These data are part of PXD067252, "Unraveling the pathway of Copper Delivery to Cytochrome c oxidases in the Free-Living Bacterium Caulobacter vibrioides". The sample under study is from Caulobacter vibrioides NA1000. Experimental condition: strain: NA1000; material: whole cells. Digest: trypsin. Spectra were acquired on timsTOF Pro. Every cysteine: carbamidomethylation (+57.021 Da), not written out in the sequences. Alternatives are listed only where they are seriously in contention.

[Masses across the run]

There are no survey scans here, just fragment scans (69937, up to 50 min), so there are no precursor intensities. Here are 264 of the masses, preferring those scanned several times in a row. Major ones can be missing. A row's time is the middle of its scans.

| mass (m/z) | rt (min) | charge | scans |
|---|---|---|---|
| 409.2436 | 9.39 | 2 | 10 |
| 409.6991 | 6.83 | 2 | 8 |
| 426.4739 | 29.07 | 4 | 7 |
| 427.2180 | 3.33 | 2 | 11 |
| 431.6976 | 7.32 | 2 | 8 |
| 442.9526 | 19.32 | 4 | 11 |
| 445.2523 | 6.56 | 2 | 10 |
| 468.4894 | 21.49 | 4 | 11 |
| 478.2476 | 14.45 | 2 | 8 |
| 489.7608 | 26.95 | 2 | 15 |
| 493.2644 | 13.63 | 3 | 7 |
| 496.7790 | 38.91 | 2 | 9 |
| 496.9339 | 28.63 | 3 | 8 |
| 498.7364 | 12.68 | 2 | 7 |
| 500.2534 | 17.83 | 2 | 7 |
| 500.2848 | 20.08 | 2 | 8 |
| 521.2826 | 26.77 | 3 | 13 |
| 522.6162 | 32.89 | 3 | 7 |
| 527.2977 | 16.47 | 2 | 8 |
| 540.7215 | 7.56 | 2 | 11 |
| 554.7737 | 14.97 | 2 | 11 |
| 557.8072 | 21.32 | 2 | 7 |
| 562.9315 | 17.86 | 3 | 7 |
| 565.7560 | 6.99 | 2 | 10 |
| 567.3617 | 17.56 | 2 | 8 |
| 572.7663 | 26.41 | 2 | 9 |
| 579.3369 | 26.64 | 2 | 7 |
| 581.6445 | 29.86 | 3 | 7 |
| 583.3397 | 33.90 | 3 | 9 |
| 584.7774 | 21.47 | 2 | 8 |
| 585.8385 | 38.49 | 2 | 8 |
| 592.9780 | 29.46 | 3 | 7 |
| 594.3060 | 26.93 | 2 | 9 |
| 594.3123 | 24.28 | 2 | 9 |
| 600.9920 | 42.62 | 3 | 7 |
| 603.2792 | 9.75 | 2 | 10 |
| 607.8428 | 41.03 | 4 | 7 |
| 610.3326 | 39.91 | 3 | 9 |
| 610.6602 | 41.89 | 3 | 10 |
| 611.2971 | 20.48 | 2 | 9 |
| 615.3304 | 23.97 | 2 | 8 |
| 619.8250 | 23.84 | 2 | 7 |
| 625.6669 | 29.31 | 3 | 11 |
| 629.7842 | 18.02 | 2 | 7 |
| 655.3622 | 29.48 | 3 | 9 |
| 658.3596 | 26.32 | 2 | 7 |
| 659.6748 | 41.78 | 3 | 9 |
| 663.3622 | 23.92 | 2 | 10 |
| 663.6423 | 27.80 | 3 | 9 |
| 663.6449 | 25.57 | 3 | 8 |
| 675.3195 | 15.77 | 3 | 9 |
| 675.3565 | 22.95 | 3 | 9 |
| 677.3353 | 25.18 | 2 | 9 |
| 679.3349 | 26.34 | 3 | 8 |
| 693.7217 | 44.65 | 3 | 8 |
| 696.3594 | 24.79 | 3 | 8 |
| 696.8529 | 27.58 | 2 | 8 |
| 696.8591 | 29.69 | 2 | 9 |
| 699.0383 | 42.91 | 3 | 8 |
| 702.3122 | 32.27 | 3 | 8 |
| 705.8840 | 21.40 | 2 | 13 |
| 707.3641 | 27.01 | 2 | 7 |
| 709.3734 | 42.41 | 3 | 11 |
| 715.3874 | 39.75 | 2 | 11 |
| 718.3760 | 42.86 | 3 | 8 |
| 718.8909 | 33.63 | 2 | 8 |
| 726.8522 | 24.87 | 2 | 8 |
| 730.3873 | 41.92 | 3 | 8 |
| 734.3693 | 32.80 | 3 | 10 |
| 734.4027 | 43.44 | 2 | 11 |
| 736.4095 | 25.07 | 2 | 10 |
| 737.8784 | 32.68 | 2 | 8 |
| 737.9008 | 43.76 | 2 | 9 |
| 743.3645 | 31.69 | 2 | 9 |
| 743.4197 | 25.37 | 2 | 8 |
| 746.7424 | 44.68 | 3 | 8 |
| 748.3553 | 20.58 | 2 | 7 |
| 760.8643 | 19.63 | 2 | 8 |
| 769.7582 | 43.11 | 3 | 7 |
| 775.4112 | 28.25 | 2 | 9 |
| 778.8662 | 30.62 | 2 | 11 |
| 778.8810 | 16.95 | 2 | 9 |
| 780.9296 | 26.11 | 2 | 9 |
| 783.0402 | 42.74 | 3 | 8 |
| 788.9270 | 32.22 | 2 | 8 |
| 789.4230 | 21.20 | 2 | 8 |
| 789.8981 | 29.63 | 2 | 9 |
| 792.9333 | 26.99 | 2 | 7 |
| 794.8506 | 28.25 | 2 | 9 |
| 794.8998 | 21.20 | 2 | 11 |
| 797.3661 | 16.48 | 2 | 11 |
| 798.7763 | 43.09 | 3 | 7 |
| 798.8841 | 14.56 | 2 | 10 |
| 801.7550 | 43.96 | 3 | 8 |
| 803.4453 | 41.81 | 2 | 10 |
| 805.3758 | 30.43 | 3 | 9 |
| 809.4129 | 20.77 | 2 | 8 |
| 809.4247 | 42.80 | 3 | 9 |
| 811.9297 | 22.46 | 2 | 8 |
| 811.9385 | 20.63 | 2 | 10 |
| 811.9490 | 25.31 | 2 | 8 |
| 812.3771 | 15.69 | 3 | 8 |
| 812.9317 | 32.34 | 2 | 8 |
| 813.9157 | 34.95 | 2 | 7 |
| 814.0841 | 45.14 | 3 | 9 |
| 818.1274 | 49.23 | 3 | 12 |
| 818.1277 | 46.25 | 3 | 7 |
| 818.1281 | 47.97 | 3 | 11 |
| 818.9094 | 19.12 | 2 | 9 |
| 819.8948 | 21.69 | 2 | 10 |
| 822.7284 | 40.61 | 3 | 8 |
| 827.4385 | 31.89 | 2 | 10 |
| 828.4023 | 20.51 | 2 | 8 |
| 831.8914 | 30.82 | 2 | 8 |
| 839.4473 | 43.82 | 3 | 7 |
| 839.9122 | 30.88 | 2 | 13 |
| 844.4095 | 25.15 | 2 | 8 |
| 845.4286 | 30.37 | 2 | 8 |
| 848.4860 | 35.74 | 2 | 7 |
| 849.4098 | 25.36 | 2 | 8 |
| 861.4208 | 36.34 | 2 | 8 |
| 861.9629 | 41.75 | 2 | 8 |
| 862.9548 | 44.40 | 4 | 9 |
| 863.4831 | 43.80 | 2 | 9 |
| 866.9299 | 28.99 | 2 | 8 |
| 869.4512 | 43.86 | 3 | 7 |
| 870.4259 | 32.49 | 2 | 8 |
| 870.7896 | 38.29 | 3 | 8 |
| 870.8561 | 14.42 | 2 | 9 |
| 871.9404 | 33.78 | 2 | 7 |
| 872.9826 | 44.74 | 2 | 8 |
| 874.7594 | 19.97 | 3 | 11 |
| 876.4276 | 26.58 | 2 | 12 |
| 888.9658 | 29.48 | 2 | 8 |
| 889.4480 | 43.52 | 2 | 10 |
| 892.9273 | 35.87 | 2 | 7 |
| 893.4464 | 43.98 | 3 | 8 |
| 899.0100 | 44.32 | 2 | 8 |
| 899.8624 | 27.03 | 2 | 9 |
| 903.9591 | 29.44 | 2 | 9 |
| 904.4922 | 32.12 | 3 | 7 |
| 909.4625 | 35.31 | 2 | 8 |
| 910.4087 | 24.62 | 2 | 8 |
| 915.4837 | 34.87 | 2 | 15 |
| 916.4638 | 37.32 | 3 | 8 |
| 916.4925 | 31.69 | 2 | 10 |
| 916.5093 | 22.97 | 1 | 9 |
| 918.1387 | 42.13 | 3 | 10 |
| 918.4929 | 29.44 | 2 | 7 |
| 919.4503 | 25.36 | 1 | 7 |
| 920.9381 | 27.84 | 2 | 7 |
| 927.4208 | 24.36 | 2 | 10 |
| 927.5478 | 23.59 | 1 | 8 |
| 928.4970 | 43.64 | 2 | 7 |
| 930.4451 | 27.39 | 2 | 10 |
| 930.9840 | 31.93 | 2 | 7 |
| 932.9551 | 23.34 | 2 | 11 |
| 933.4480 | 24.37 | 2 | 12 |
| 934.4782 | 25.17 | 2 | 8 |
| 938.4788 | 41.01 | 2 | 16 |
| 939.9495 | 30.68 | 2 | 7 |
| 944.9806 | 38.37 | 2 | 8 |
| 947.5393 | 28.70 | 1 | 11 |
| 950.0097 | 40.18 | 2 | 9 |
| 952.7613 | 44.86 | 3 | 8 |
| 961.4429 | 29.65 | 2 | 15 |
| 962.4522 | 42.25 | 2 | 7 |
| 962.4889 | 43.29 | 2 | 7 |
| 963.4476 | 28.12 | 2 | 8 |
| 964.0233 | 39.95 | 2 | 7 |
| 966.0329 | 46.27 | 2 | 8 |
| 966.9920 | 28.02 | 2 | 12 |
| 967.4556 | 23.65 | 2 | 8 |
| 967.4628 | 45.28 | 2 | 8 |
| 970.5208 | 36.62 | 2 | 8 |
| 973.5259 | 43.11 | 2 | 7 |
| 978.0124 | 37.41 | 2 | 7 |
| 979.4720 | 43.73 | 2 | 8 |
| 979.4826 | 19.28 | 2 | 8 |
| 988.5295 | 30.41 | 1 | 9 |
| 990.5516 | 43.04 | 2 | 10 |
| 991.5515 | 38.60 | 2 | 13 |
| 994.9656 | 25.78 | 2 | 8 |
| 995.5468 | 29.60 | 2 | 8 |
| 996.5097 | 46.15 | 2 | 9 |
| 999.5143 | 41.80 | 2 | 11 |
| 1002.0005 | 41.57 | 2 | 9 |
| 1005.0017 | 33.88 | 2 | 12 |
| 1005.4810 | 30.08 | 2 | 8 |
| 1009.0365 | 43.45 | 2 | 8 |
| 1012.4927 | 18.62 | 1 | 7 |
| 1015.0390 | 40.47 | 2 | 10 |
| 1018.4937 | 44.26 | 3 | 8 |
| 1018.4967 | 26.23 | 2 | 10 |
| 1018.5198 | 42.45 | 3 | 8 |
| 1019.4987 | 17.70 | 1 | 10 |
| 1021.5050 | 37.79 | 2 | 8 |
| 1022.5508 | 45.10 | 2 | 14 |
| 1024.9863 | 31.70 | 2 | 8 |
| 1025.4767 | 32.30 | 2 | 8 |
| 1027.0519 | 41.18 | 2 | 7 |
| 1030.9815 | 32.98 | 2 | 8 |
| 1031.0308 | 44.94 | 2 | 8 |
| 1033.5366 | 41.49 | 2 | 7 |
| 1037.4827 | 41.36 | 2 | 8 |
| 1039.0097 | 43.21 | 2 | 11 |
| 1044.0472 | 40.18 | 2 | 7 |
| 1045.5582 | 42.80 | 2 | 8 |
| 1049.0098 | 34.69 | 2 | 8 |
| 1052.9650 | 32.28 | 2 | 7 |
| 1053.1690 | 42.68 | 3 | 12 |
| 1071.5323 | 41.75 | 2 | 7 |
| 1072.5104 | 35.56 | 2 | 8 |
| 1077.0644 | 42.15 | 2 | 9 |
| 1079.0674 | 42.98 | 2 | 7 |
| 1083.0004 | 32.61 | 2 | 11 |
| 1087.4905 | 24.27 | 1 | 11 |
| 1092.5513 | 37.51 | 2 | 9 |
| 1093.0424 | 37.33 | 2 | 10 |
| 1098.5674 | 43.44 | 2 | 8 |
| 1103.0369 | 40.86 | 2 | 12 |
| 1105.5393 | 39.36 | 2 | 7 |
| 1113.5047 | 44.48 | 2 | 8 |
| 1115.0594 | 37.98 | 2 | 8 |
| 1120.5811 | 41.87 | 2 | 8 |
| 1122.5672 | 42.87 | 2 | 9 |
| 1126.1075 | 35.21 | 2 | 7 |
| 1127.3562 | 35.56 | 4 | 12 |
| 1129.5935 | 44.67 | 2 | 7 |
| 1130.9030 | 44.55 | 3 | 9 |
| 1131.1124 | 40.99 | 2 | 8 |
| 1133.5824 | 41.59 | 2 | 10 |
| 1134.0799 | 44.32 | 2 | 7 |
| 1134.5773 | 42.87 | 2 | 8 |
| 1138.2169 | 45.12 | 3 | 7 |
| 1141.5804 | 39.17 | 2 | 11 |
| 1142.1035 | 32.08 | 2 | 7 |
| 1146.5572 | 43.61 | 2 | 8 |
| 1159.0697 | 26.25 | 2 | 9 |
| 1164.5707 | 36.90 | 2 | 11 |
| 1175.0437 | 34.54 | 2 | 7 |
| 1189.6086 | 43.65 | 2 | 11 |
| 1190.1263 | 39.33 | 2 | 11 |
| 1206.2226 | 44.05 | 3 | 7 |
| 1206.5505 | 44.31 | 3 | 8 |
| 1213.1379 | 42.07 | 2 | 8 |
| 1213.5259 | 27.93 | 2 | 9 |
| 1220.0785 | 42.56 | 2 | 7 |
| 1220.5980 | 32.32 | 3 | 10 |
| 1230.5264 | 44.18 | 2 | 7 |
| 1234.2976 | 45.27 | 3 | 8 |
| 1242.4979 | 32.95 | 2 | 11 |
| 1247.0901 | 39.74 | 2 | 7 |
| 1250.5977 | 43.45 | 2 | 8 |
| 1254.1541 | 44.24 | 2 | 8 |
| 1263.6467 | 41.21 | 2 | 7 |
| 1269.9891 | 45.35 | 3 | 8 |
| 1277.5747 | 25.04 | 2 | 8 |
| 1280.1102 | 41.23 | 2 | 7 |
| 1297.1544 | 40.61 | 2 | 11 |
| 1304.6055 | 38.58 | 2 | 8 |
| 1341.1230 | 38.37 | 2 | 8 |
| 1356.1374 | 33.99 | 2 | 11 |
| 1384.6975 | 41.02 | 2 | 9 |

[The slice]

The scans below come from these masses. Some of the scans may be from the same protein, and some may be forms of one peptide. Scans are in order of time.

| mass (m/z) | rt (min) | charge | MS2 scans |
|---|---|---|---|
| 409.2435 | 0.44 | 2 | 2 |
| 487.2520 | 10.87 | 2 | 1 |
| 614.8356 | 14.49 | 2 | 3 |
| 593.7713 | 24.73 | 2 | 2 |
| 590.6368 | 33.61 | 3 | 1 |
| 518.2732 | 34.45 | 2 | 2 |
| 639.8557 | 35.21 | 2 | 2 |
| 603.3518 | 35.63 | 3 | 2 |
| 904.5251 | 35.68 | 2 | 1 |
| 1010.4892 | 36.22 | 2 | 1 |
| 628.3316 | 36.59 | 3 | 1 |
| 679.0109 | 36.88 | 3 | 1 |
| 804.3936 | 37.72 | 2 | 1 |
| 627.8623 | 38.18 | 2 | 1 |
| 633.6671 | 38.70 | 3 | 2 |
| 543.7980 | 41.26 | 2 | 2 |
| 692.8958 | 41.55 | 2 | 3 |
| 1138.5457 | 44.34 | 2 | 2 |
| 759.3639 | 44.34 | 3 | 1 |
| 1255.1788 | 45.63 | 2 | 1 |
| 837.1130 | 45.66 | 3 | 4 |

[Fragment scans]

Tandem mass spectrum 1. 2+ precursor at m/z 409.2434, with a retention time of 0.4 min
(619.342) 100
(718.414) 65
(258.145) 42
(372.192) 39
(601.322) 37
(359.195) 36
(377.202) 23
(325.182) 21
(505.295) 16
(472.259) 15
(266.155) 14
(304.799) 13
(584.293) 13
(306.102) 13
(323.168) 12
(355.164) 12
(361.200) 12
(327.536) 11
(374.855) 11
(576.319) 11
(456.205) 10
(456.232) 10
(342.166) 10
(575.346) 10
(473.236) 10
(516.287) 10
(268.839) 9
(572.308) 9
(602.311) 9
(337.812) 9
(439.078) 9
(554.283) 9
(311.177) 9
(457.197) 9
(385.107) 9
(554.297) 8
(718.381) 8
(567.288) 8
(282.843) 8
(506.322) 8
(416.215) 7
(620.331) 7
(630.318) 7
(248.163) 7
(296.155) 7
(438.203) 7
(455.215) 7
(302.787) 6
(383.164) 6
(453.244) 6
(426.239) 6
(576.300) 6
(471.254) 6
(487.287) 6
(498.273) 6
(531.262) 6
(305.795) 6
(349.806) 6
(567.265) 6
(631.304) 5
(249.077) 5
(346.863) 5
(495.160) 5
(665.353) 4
Match: VVNKETK - secure, 98%
Peaks accounted for:
m/z 248.163: y2
m/z 377.202: y3
m/z 505.295: y4
m/z 619.342: y5
m/z 718.414: y6
m/z 359.195: y3-H2O
m/z 487.287: y4-H2O
m/z 601.322: y5-H2O
m/z 602.311: y5-NH3
m/z 296.155: b3-NH3
m/z 471.254: internal VNKE
m/z 473.236: internal NKET

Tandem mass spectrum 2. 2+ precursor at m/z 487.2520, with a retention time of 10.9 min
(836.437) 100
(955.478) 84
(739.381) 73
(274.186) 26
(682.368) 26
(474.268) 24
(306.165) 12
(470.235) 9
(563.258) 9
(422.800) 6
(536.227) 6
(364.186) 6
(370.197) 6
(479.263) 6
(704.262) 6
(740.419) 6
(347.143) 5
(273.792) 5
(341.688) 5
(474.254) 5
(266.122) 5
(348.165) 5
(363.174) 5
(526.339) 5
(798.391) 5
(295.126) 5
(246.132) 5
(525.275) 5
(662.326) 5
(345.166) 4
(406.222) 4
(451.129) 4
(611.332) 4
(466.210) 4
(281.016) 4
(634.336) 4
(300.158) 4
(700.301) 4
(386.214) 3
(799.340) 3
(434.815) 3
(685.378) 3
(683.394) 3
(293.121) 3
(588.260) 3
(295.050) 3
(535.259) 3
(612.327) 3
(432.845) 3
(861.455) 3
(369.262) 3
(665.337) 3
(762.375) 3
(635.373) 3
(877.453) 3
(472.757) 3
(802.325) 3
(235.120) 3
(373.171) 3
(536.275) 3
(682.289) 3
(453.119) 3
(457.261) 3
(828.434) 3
Match: HPGAHAEVR - secure, 99%
Peaks accounted for:
m/z 274.186: y2
m/z 474.268: y4
m/z 611.332: y5
m/z 306.165: y5 2+
m/z 682.368: y6
m/z 341.688: y6 2+
m/z 739.381: y7
m/z 370.197: y7 2+
m/z 836.437: y8
m/z 235.120: b2
m/z 363.174: b4
m/z 665.337: y6-NH3
m/z 345.166: b4-H2O
m/z 300.158: internal AEV
m/z 563.258: internal PGAHAE

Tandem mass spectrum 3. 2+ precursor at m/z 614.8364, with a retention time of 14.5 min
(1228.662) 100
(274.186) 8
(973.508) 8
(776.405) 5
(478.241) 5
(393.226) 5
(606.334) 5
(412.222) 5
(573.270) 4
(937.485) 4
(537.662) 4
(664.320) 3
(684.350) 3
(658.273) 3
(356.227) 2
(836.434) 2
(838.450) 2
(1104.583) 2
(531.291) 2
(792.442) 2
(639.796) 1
Match: VRHPGAHAEVR - probable, 90%
Peaks accounted for:
m/z 274.186: y2
m/z 836.434: y8
m/z 973.508: y9
m/z 478.241: b9 2+
m/z 937.485: b9-H2O
m/z 606.334: parent-NH3 2+
m/z 1228.662: parent

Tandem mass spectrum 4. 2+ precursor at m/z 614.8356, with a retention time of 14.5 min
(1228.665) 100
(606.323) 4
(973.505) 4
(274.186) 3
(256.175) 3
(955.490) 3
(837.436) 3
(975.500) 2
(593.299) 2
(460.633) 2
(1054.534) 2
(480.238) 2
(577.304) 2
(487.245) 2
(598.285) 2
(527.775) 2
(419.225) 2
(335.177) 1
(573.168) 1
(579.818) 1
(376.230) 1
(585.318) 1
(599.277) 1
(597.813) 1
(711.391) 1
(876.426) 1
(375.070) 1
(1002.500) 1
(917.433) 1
Match: VRHPGAHAEVR - probable, 90%
Peaks accounted for:
m/z 274.186: y2
m/z 973.505: y9
m/z 487.245: y9 2+
m/z 256.175: b2
m/z 955.490: b9
m/z 1054.534: b10
m/z 527.775: b10 2+
m/z 606.323: parent-NH3 2+
m/z 1228.665: parent

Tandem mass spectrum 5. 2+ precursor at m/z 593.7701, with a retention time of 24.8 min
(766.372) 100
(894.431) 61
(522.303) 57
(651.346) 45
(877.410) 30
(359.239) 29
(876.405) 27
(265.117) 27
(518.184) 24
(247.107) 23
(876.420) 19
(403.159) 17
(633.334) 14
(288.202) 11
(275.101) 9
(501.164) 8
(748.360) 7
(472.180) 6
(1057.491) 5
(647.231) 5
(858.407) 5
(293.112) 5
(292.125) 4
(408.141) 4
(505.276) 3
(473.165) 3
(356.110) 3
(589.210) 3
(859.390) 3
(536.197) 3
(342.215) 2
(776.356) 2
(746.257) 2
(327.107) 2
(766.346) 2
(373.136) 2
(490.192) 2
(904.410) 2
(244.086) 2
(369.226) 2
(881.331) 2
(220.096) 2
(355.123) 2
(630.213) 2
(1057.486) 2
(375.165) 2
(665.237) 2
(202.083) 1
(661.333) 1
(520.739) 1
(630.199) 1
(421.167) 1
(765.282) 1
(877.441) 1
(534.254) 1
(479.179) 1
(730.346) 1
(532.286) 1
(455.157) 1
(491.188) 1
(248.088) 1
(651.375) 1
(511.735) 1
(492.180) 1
Match: EYQDEYALR - secure, 99%
Peaks accounted for:
m/z 288.202: y2
m/z 359.239: y3
m/z 522.303: y4
m/z 651.346: y5
m/z 766.372: y6
m/z 894.431: y7
m/z 1057.491: y8
m/z 293.112: b2
m/z 421.167: b3
m/z 536.197: b4
m/z 665.237: b5
m/z 342.215: y3-NH3
m/z 505.276: y4-NH3
m/z 633.334: y5-H2O
m/z 748.360: y6-H2O
m/z 876.420: y7-H2O
m/z 877.410: y7-NH3
m/z 520.739: y8-NH3 2+
m/z 275.101: b2-H2O
m/z 403.159: b3-H2O
m/z 518.184: b4-H2O
m/z 647.231: b5-H2O
m/z 881.331: b7-H2O
m/z 265.117: a2
m/z 355.123: internal QDE-H2O
m/z 373.136: internal QDE
m/z 408.141: internal DEY
m/z 479.179: internal DEYA

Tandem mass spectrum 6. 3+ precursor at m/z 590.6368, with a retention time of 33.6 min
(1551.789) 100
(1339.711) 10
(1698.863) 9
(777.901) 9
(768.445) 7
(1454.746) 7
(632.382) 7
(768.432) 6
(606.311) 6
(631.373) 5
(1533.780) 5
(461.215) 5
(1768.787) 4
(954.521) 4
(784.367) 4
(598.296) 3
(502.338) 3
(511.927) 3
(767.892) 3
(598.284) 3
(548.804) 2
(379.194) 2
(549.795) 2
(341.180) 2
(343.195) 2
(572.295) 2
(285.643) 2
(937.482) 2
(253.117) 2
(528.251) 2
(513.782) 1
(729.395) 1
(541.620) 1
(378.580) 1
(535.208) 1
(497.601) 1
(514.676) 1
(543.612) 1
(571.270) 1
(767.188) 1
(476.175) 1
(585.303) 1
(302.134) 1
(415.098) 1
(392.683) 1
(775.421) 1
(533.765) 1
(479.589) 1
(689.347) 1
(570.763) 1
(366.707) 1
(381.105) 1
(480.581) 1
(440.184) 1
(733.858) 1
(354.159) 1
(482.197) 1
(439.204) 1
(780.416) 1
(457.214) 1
Match: AFPDKDAAWHETILR - secure, 99%
Peaks accounted for:
m/z 502.338: y4
m/z 631.373: y5
m/z 768.432: y6
m/z 954.521: y7
m/z 548.804: y9 2+
m/z 606.311: y10 2+
m/z 1339.711: y11
m/z 1454.746: y12
m/z 1551.789: y13
m/z 1698.863: y14
m/z 937.482: y7-NH3
m/z 1533.780: y13-H2O
m/z 767.892: y13-NH3 2+
m/z 341.180: internal PDK
m/z 598.284: internal PDKDAA

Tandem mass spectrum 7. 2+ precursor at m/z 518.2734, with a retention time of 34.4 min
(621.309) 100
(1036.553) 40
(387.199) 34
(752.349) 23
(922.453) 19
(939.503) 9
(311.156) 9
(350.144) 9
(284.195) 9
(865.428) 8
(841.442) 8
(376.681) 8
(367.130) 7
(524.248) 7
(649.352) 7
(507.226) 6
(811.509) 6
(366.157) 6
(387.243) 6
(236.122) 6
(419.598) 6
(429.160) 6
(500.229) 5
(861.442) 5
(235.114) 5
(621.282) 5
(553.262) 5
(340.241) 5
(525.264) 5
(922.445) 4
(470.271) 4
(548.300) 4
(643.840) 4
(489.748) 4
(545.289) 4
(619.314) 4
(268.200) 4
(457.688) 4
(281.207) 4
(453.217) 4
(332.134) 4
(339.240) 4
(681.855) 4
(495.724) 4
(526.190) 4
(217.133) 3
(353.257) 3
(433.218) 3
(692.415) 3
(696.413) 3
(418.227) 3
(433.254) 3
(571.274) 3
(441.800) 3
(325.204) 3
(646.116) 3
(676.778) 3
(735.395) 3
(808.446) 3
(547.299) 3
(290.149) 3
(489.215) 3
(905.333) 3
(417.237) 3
Match: unknown

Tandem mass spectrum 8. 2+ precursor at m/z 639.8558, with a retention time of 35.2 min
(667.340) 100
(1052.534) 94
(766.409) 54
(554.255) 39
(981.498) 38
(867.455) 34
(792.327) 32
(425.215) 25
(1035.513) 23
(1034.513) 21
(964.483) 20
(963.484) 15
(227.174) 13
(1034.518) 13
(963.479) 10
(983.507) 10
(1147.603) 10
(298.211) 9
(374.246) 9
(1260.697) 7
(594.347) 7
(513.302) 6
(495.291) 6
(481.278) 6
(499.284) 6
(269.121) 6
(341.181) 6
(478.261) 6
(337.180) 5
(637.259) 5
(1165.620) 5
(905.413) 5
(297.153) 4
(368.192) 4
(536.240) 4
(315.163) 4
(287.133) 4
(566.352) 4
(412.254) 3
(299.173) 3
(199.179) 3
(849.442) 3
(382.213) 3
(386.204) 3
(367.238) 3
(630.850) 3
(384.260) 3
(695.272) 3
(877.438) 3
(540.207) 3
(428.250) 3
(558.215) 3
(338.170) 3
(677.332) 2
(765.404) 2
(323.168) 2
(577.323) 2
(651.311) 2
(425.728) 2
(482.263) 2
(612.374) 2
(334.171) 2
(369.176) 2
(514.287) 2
Match: LLANTVIESYR - secure, 99%
Peaks accounted for:
m/z 425.215: y3
m/z 554.255: y4
m/z 667.340: y5
m/z 334.171: y5 2+
m/z 766.409: y6
m/z 867.455: y7
m/z 981.498: y8
m/z 1052.534: y9
m/z 1165.620: y10
m/z 227.174: b2
m/z 298.211: b3
m/z 412.254: b4
m/z 513.302: b5
m/z 612.374: b6
m/z 536.240: y4-H2O
m/z 849.442: y7-H2O
m/z 963.484: y8-H2O
m/z 1034.518: y9-H2O
m/z 1035.513: y9-NH3
m/z 1147.603: y10-H2O
m/z 495.291: b5-H2O
m/z 199.179: a2
m/z 384.260: a4
m/z 630.850: parent-H2O 2+
m/z 287.133: internal ANT
m/z 299.173: internal LAN
m/z 386.204: internal ANTV
m/z 428.250: internal NTVI

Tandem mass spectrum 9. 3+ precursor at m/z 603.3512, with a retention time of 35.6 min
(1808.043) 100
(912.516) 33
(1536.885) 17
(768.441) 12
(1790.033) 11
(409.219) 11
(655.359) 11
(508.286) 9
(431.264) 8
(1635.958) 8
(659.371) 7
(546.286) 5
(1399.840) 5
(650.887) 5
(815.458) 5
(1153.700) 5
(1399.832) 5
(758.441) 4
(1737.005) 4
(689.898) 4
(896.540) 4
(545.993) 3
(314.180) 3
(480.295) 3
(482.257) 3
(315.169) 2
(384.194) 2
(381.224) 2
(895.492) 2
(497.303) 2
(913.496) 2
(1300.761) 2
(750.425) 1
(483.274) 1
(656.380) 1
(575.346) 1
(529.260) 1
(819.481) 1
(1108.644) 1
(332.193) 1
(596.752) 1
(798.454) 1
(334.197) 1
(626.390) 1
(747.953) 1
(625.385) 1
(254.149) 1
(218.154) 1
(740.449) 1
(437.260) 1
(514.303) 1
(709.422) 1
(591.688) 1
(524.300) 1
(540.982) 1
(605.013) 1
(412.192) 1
Match: ATVHVFLKPGVLDVQGK - secure, 99%
Peaks accounted for:
m/z 332.193: y3
m/z 431.264: y4
m/z 546.286: y5
m/z 659.371: y6
m/z 758.441: y7
m/z 815.458: y8
m/z 912.516: y9
m/z 1153.700: y11
m/z 1300.761: y12
m/z 650.887: y12 2+
m/z 1399.832: y13
m/z 1536.885: y14
m/z 1635.958: y15
m/z 545.993: y15 3+
m/z 1737.005: y16
m/z 409.219: b4
m/z 508.286: b5
m/z 655.359: b6
m/z 768.441: b7
m/z 896.540: b8
m/z 497.303: b9 2+
m/z 575.346: b11 2+
m/z 314.180: y3-H2O
m/z 315.169: y3-NH3
m/z 529.260: y5-NH3
m/z 895.492: y9-NH3
m/z 254.149: b3-H2O
m/z 750.425: b7-H2O
m/z 381.224: a4
m/z 480.295: a5
m/z 740.449: a7
m/z 1808.043: parent
m/z 483.274: internal VHVF

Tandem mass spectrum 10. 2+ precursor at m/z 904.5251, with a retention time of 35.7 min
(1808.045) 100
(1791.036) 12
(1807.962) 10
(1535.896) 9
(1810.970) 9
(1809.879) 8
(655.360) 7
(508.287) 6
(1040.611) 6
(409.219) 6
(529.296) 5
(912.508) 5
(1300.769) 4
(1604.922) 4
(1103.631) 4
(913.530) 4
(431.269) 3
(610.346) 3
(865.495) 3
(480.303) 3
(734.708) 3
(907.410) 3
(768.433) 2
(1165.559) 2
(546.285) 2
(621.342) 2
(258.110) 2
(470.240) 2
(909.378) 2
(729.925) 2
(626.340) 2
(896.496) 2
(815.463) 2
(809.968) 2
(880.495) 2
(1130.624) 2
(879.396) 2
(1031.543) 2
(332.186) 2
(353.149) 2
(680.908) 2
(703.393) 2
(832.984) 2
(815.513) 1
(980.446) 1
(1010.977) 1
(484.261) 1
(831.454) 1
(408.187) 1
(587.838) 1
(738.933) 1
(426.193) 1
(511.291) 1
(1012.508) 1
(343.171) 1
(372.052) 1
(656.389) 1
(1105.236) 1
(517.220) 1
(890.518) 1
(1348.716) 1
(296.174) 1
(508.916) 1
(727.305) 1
The same neutral mass as scan 9, at another charge and at about the same time. Recurring here: scan 9's b6, b7, y3, y4, y5, y8, y9 and y12.
Match: ATVHVFLKPGVLDVQGK - secure, 99%
Peaks accounted for:
m/z 332.186: y3
m/z 431.269: y4
m/z 546.285: y5
m/z 815.463: y8
m/z 912.508: y9
m/z 1040.611: y10
m/z 1300.769: y12
m/z 409.219: b4
m/z 508.287: b5
m/z 655.360: b6
m/z 768.433: b7
m/z 738.933: b14 2+
m/z 1604.922: b15
m/z 809.968: y15-NH3 2+
m/z 729.925: b14-H2O 2+
m/z 1808.045: parent

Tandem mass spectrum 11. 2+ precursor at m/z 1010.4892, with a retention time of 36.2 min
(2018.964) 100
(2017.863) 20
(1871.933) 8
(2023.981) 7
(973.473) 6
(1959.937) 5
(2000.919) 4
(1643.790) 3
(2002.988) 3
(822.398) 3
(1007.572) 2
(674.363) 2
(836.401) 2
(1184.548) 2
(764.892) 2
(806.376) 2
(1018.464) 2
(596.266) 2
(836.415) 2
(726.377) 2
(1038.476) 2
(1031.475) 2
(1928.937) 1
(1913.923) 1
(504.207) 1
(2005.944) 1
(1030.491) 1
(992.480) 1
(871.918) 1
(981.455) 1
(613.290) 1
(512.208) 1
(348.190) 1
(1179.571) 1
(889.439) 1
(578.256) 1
Match: YNVN[+0.9840]GGSIAIGHPFGMTGAR - probable, 90%
Peaks accounted for:
m/z 836.415: y8
m/z 973.473: y9
m/z 1030.491: y10
m/z 764.892: y16 2+
m/z 1643.790: y17
m/z 822.398: y17 2+
m/z 806.376: b8
m/z 1184.548: b12

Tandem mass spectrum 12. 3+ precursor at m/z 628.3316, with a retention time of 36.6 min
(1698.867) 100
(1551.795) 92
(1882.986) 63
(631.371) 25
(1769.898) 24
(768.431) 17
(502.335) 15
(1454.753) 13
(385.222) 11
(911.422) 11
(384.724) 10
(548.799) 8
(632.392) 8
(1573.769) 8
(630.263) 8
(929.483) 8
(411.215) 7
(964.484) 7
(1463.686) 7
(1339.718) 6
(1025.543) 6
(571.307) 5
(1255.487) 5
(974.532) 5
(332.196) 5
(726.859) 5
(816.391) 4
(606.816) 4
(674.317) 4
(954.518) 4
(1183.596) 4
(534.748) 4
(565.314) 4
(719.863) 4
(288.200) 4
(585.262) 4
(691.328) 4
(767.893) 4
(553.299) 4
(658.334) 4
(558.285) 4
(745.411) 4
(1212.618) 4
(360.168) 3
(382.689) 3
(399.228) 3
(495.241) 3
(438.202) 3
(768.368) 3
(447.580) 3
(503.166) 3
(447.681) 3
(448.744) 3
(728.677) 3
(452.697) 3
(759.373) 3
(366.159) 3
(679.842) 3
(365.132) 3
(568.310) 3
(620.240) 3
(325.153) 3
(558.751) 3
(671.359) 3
Relative to scan 6, the neutral mass is about 113.08 Da heavier. Shared peaks include scan 6's y5, y6, y7, y9 2+, y11, y12, y13 and y14.
Match: LAFPDKDAAWHETILR - secure, 99%
Peaks accounted for:
m/z 288.200: y2
m/z 502.335: y4
m/z 631.371: y5
m/z 768.431: y6
m/z 384.724: y6 2+
m/z 954.518: y7
m/z 1025.543: y8
m/z 548.799: y9 2+
m/z 1339.718: y11
m/z 1454.753: y12
m/z 1551.795: y13
m/z 1698.867: y14
m/z 1769.898: y15
m/z 332.196: b3
m/z 929.483: b9
m/z 558.285: b10 2+
m/z 691.328: b12 2+
m/z 767.893: y13-NH3 2+
m/z 1882.986: parent

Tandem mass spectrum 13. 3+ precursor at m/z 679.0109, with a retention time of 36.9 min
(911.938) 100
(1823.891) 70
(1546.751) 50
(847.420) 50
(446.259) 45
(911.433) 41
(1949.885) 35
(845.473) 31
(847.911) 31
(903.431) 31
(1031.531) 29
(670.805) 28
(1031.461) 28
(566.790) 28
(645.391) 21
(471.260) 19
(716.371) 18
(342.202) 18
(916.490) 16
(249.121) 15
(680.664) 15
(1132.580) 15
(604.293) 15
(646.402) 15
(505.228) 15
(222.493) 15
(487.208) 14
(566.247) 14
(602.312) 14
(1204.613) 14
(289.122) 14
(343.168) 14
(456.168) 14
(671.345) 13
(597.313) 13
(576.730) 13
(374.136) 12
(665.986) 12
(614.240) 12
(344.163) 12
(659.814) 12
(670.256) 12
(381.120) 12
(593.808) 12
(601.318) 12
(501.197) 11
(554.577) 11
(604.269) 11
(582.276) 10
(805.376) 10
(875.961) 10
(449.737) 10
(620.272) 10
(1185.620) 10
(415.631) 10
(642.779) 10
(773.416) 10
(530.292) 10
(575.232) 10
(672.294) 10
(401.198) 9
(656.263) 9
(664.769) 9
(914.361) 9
Match: VIEFDLDATDAEAAKAEVK - secure, 99%
Peaks accounted for:
m/z 446.259: y4
m/z 645.391: y6
m/z 845.473: y8
m/z 1031.531: y10
m/z 1132.580: y11
m/z 566.790: y11 2+
m/z 602.312: y12 2+
m/z 716.371: y14 2+
m/z 1546.751: y15
m/z 847.420: y16 2+
m/z 911.938: y17 2+
m/z 342.202: b3
m/z 604.293: b5
m/z 903.431: b8
m/z 1185.620: y12-H2O
m/z 593.808: y12-NH3 2+
m/z 471.260: b4-H2O
m/z 505.228: internal IEFD

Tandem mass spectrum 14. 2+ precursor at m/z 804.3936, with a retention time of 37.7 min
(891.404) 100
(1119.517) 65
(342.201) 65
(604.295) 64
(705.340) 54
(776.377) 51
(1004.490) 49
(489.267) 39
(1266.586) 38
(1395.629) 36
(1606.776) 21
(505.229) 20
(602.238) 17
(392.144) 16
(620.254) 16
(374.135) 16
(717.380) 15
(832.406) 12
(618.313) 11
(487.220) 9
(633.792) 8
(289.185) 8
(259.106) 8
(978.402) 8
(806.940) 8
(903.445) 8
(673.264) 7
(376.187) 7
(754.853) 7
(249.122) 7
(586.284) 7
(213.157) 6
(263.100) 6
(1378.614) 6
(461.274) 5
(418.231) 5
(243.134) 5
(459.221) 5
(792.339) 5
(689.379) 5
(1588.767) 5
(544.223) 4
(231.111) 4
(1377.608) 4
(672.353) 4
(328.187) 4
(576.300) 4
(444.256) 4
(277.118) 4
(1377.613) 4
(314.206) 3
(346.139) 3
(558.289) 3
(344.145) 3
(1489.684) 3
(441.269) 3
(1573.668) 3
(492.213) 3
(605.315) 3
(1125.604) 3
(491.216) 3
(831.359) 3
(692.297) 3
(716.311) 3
Compared with scan 13, this peptide measures about 427.24 Da lighter. Shared peaks include that scan's b3, b5 and b8. Moved by the same mass, divided by the ion's charge: that scan's y8 to 418.231 (y4 here), y11 to 705.340 (y7 here), y16 2+ to 633.792 (y12 2+ here).
Match: VIEFDLDATDAEAAK - secure, 99%
Peaks accounted for:
m/z 289.185: y3
m/z 418.231: y4
m/z 705.340: y7
m/z 776.377: y8
m/z 891.404: y9
m/z 1266.586: y12
m/z 633.792: y12 2+
m/z 1395.629: y13
m/z 754.853: y14 2+
m/z 213.157: b2
m/z 342.201: b3
m/z 489.267: b4
m/z 604.295: b5
m/z 717.380: b6
m/z 832.406: b7
m/z 903.445: b8
m/z 1004.490: b9
m/z 1119.517: b10
m/z 1377.613: y13-H2O
m/z 1378.614: y13-NH3
m/z 586.284: b5-H2O
m/z 314.206: a3
m/z 461.274: a4
m/z 576.300: a5
m/z 243.134: internal IE
m/z 249.122: internal EF-CO
m/z 259.106: internal EF-H2O
m/z 263.100: internal FD
m/z 277.118: internal EF
m/z 344.145: internal DLD
m/z 374.135: internal EFD-H2O
m/z 376.187: internal FDL
m/z 392.144: internal EFD
m/z 491.216: internal FDLD
m/z 505.229: internal IEFD

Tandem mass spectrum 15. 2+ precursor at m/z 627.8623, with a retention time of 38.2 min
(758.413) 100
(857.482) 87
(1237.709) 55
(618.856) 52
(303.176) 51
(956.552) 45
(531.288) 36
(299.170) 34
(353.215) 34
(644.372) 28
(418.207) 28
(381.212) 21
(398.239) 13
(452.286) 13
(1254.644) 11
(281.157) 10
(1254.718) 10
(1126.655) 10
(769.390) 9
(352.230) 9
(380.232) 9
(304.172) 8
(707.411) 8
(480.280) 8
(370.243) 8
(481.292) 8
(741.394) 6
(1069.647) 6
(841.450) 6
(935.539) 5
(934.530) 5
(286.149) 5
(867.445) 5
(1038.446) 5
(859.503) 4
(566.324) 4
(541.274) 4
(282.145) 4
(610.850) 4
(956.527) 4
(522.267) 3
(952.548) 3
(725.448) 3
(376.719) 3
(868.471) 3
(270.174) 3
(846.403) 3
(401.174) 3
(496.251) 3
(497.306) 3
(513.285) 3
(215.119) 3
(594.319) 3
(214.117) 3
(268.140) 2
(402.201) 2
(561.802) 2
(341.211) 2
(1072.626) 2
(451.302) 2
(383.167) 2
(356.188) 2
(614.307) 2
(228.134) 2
Match: QGLVVNLIDQR - secure, 99%
Peaks accounted for:
m/z 303.176: y2
m/z 418.207: y3
m/z 531.288: y4
m/z 644.372: y5
m/z 758.413: y6
m/z 857.482: y7
m/z 956.552: y8
m/z 1069.647: y9
m/z 1126.655: y10
m/z 299.170: b3
m/z 398.239: b4
m/z 497.306: b5
m/z 952.548: b9
m/z 286.149: y2-NH3
m/z 401.174: y3-NH3
m/z 741.394: y6-NH3
m/z 281.157: b3-H2O
m/z 282.145: b3-NH3
m/z 380.232: b4-H2O
m/z 381.212: b4-NH3
m/z 480.280: b5-NH3
m/z 594.319: b6-NH3
m/z 707.411: b7-NH3
m/z 934.530: b9-H2O
m/z 370.243: a4
m/z 618.856: parent-H2O 2+
m/z 1254.718: parent
m/z 214.117: internal VN
m/z 228.134: internal NL
m/z 935.539: b9-H2O isotope

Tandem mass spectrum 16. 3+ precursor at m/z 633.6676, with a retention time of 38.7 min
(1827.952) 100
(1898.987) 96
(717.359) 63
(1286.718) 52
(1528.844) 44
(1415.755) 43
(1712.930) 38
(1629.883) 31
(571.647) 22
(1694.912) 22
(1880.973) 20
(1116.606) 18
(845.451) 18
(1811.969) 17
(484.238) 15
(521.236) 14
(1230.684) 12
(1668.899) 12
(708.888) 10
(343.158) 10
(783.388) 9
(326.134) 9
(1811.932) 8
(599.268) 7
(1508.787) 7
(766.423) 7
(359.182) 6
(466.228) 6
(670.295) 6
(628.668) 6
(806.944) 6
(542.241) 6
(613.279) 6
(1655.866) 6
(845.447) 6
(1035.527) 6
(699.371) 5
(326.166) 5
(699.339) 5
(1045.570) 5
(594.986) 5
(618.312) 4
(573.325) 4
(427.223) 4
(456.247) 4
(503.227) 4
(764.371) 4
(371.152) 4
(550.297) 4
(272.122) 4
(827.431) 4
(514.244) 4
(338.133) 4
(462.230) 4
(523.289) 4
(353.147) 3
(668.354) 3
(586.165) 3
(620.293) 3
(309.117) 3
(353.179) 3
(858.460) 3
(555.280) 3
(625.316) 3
Match: ADT[-18.0106]TLEGLASLKPVMGEGK - uncertain, 45%; ADTT[-18.0106]LEGLASLKPVMGEGK - outside chance, 30%; AD[-18.0106]TTLEGLASLKPVMGEGK - outside chance, 15%
The peaks do not settle the modification site.
Peaks accounted for (top candidate):
m/z 521.236: y5
m/z 717.359: y7
m/z 359.182: y7 2+
m/z 845.451: y8
m/z 1045.570: y10
m/z 523.289: y10 2+
m/z 1116.606: y11
m/z 1286.718: y13
m/z 1415.755: y14
m/z 1528.844: y15
m/z 1629.883: y16
m/z 1712.930: y17
m/z 571.647: y17 3+
m/z 1827.952: y18
m/z 371.152: b4
m/z 484.238: b5
m/z 613.279: b6
m/z 670.295: b7
m/z 783.388: b8
m/z 503.227: y5-H2O
m/z 699.339: y7-H2O
m/z 827.431: y8-H2O
m/z 550.297: y11-NH3 2+
m/z 699.371: y14-H2O 2+
m/z 806.944: y16-NH3 2+
m/z 1694.912: y17-H2O
m/z 353.147: b4-H2O
m/z 466.228: b5-H2O
m/z 456.247: a5
m/z 1898.987: parent

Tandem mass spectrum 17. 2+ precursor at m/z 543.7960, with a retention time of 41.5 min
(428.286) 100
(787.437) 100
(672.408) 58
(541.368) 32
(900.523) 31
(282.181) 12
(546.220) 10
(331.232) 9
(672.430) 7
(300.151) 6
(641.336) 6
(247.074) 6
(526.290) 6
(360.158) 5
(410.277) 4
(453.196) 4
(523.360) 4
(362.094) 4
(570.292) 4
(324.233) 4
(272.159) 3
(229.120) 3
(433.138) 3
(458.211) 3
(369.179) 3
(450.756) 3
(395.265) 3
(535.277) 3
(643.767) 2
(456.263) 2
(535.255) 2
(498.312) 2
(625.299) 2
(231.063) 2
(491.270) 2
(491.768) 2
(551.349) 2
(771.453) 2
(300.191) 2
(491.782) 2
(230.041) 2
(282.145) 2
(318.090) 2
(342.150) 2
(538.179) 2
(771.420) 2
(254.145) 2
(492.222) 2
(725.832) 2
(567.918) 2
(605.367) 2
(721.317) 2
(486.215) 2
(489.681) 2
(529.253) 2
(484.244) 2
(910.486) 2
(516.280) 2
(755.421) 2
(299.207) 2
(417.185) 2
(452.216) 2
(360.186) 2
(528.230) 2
Match: DALDMLPLAK - secure, 99%
Peaks accounted for:
m/z 331.232: y3
m/z 428.286: y4
m/z 541.368: y5
m/z 672.408: y6
m/z 787.437: y7
m/z 900.523: y8
m/z 450.756: y8 2+
m/z 300.151: b3
m/z 546.220: b5
m/z 410.277: y4-H2O
m/z 282.145: b3-H2O
m/z 272.159: a3
m/z 535.277: parent-NH3 2+
m/z 247.074: internal DM
m/z 282.181: internal PLA
m/z 360.158: internal LDM
m/z 395.265: internal LPLA

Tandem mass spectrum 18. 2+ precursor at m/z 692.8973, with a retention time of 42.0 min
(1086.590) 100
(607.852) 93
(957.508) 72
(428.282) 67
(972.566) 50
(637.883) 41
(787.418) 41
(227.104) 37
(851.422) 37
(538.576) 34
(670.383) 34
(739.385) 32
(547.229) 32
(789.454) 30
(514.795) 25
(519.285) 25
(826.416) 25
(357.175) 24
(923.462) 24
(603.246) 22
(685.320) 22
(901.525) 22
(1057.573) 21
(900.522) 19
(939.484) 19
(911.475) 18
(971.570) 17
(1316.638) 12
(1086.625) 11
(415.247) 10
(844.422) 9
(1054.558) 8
Compared with scan 17, this peptide measures about 298.20 Da heavier. Recurring here: scan 17's y4 and y8. Shifted by that mass: scan 17's b5 to 844.422 (b8 here).
Match: GLKDALDMLPLAK - secure, 99%
Peaks accounted for:
m/z 428.282: y4
m/z 900.522: y8
m/z 971.570: y9
m/z 1086.590: y10
m/z 607.852: y11 2+
m/z 844.422: b8
m/z 957.508: b9
m/z 1054.558: b10
m/z 826.416: b8-H2O
m/z 939.484: b9-H2O

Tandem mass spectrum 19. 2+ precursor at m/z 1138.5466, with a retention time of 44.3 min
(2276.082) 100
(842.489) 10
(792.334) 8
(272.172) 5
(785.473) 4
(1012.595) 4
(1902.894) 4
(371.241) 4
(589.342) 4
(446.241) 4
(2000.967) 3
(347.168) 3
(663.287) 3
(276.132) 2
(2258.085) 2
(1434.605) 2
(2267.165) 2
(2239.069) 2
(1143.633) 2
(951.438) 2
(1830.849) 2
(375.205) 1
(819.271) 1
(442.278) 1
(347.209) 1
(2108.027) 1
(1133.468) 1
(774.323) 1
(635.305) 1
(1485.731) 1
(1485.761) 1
Match: GFAVAGCEPDEMGIGPVFAVPR - secure, 99%
Peaks accounted for:
m/z 272.172: y2
m/z 371.241: y3
m/z 442.278: y4
m/z 589.342: y5
m/z 785.473: y7
m/z 842.489: y8
m/z 1012.595: y10
m/z 1143.633: y11
m/z 1830.849: y17
m/z 951.438: y18 2+
m/z 2000.967: y19
m/z 276.132: b3
m/z 375.205: b4
m/z 446.241: b5
m/z 663.287: b7
m/z 792.334: b8
m/z 1133.468: b11
m/z 1434.605: b14
m/z 774.323: b8-H2O
m/z 347.209: a4
m/z 2276.082: parent

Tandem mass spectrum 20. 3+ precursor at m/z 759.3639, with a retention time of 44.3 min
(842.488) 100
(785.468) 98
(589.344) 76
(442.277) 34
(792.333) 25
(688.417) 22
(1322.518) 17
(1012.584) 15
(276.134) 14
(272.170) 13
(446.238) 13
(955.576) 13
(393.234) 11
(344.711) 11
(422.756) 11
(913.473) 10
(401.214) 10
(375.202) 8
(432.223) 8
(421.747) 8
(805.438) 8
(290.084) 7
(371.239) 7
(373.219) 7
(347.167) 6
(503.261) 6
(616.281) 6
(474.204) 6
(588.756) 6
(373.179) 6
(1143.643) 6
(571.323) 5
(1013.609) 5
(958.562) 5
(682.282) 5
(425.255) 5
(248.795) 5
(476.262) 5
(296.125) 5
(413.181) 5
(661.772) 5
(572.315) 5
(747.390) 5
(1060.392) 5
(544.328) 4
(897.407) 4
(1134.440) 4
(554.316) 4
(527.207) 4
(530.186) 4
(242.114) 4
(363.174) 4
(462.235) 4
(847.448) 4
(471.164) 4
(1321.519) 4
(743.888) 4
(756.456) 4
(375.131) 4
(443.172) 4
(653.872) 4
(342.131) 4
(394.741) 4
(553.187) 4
Same neutral mass as scan 19, in a different charge state and at about the same time. Shared peaks include that scan's y2, y3, y4, y5, y7, y8, y10 and y11.
Match: GFAVAGCEPDEMGIGPVFAVPR - secure, 99%
Peaks accounted for:
m/z 272.170: y2
m/z 371.239: y3
m/z 442.277: y4
m/z 589.344: y5
m/z 688.417: y6
m/z 344.711: y6 2+
m/z 785.468: y7
m/z 393.234: y7 2+
m/z 842.488: y8
m/z 421.747: y8 2+
m/z 955.576: y9
m/z 1012.584: y10
m/z 1143.643: y11
m/z 572.315: y11 2+
m/z 276.134: b3
m/z 375.202: b4
m/z 446.238: b5
m/z 503.261: b6
m/z 792.333: b8
m/z 1321.519: b13
m/z 425.255: y4-NH3
m/z 342.131: internal EPD

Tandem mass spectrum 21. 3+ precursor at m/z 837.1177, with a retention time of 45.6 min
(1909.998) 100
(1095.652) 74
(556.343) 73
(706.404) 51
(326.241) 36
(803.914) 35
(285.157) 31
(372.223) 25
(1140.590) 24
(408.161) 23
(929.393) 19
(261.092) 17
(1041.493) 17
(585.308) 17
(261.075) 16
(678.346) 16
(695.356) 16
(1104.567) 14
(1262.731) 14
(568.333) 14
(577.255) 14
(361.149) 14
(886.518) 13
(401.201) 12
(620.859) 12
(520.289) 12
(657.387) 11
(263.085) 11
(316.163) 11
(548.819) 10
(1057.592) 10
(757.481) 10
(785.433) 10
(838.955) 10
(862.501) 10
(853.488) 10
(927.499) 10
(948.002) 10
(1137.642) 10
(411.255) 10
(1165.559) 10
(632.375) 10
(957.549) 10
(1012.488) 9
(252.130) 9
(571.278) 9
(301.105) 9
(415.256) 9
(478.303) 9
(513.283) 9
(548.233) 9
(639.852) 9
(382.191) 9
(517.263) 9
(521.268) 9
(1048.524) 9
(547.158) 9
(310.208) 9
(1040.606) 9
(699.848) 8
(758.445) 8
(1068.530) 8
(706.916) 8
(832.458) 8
Match: IVLVDDDAEAVNVVTAEVTLAPGAK - probable, 90%
Peaks accounted for:
m/z 372.223: y4
m/z 556.343: y6
m/z 657.387: y7
m/z 1057.592: y11
m/z 326.241: b3
m/z 1041.493: b10
m/z 1140.590: b11
m/z 520.289: y11-H2O 2+

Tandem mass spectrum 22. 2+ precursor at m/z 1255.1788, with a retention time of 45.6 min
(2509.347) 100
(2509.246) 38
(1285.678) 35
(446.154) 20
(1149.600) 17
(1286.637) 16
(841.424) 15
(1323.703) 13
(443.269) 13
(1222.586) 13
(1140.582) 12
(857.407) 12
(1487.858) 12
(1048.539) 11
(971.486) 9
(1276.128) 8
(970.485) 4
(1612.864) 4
Match: IVLVDDDAEAVNVVTAEVTLAPGAK - uncertain, 60%
Peaks accounted for:
m/z 443.269: y5
m/z 841.424: b8
m/z 970.485: b9
m/z 1140.582: b11
m/z 2509.347: parent

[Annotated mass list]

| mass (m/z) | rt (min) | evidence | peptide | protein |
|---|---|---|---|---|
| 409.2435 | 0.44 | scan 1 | VVNKETK | acetyl-CoA C-acyltransferase (A0A0H3CFB3) |
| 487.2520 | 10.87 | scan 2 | HPGAHAEVR | sufD |
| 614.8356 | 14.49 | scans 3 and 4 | VRHPGAHAEVR | sufD |
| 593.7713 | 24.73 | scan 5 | EYQDEYALR | acetyl-CoA C-acyltransferase (A0A0H3CFB3) |
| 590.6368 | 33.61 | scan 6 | AFPDKDAAWHETILR | Lipid A biosynthesis lauroyl acyltransferase (A0A0H3C8T4) |
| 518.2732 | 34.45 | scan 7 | unassigned | - |
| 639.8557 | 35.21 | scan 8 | LLANTVIESYR | purS |
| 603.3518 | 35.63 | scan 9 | ATVHVFLKPGVLDVQGK | purS |
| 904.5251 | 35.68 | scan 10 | ATVHVFLKPGVLDVQGK | purS |
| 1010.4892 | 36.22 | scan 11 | YNVN[+0.9840]GGSIAIGHPFGMTGAR | acetyl-CoA C-acyltransferase (A0A0H3CFB3) |
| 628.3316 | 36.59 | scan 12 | LAFPDKDAAWHETILR | Lipid A biosynthesis lauroyl acyltransferase (A0A0H3C8T4) |
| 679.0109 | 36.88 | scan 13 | VIEFDLDATDAEAAKAEVK | purS |
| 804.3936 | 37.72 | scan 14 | VIEFDLDATDAEAAK | purS |
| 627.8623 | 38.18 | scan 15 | QGLVVNLIDQR | SDR pteridine reductase (A0A0H3C5D6) |
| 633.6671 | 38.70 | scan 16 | ADT[-18.0106]TLEGLASLKPVMGEGK (site uncertain) | acetyl-CoA C-acyltransferase (A0A0H3CFB3) |
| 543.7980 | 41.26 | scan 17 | DALDMLPLAK | 3-polyprenyl-4-hydroxybenzoate decarboxylase (A0A0H3C3A6) |
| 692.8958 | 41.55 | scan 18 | GLKDALDMLPLAK | 3-polyprenyl-4-hydroxybenzoate decarboxylase (A0A0H3C3A6) |
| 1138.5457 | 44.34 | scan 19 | GFAVAGCEPDEMGIGPVFAVPR | acetyl-CoA C-acyltransferase (A0A0H3CFB3) |
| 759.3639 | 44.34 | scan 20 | GFAVAGCEPDEMGIGPVFAVPR | acetyl-CoA C-acyltransferase (A0A0H3CFB3) |
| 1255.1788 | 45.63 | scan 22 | IVLVDDDAEAVNVVTAEVTLAPGAK (uncertain) | sufD, if the peptide is right |
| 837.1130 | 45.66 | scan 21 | IVLVDDDAEAVNVVTAEVTLAPGAK | sufD |

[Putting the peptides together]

- Scans 1, 5, 11, 16, 19 and 20: 5 peptides of acetyl-CoA C-acyltransferase (CCNA_03575, A0A0H3CFB3). These scans cover residues 166-174, 201-207, 224-242, 280-301 and 340-359 of its 395 residues.
- Scans 2, 3, 4 and 21: 3 peptides of FeS assembly protein SufD (sufD, A0A0H3C7S9). These scans cover residues 136-160 and 179-189 of its 342 residues. Scan 22 may belong here too.
- Scans 6 and 12: 2 peptides of Lipid A biosynthesis lauroyl acyltransferase (CCNA_02333, A0A0H3C8T4). These scans cover residues 63-78 of its 314 residues.
- Scans 8, 9, 10, 13 and 14: 4 peptides of Phosphoribosylformylglycinamidine synthase subunit PurS (purS, A0A0H3CCH0). These scans cover residues 3-19, 41-59 and 65-75 of its 79 residues.
- Scans 17 and 18: 2 peptides of 3-polyprenyl-4-hydroxybenzoate decarboxylase (CCNA_00315, A0A0H3C3A6). These scans cover residues 110-122 of its 509 residues.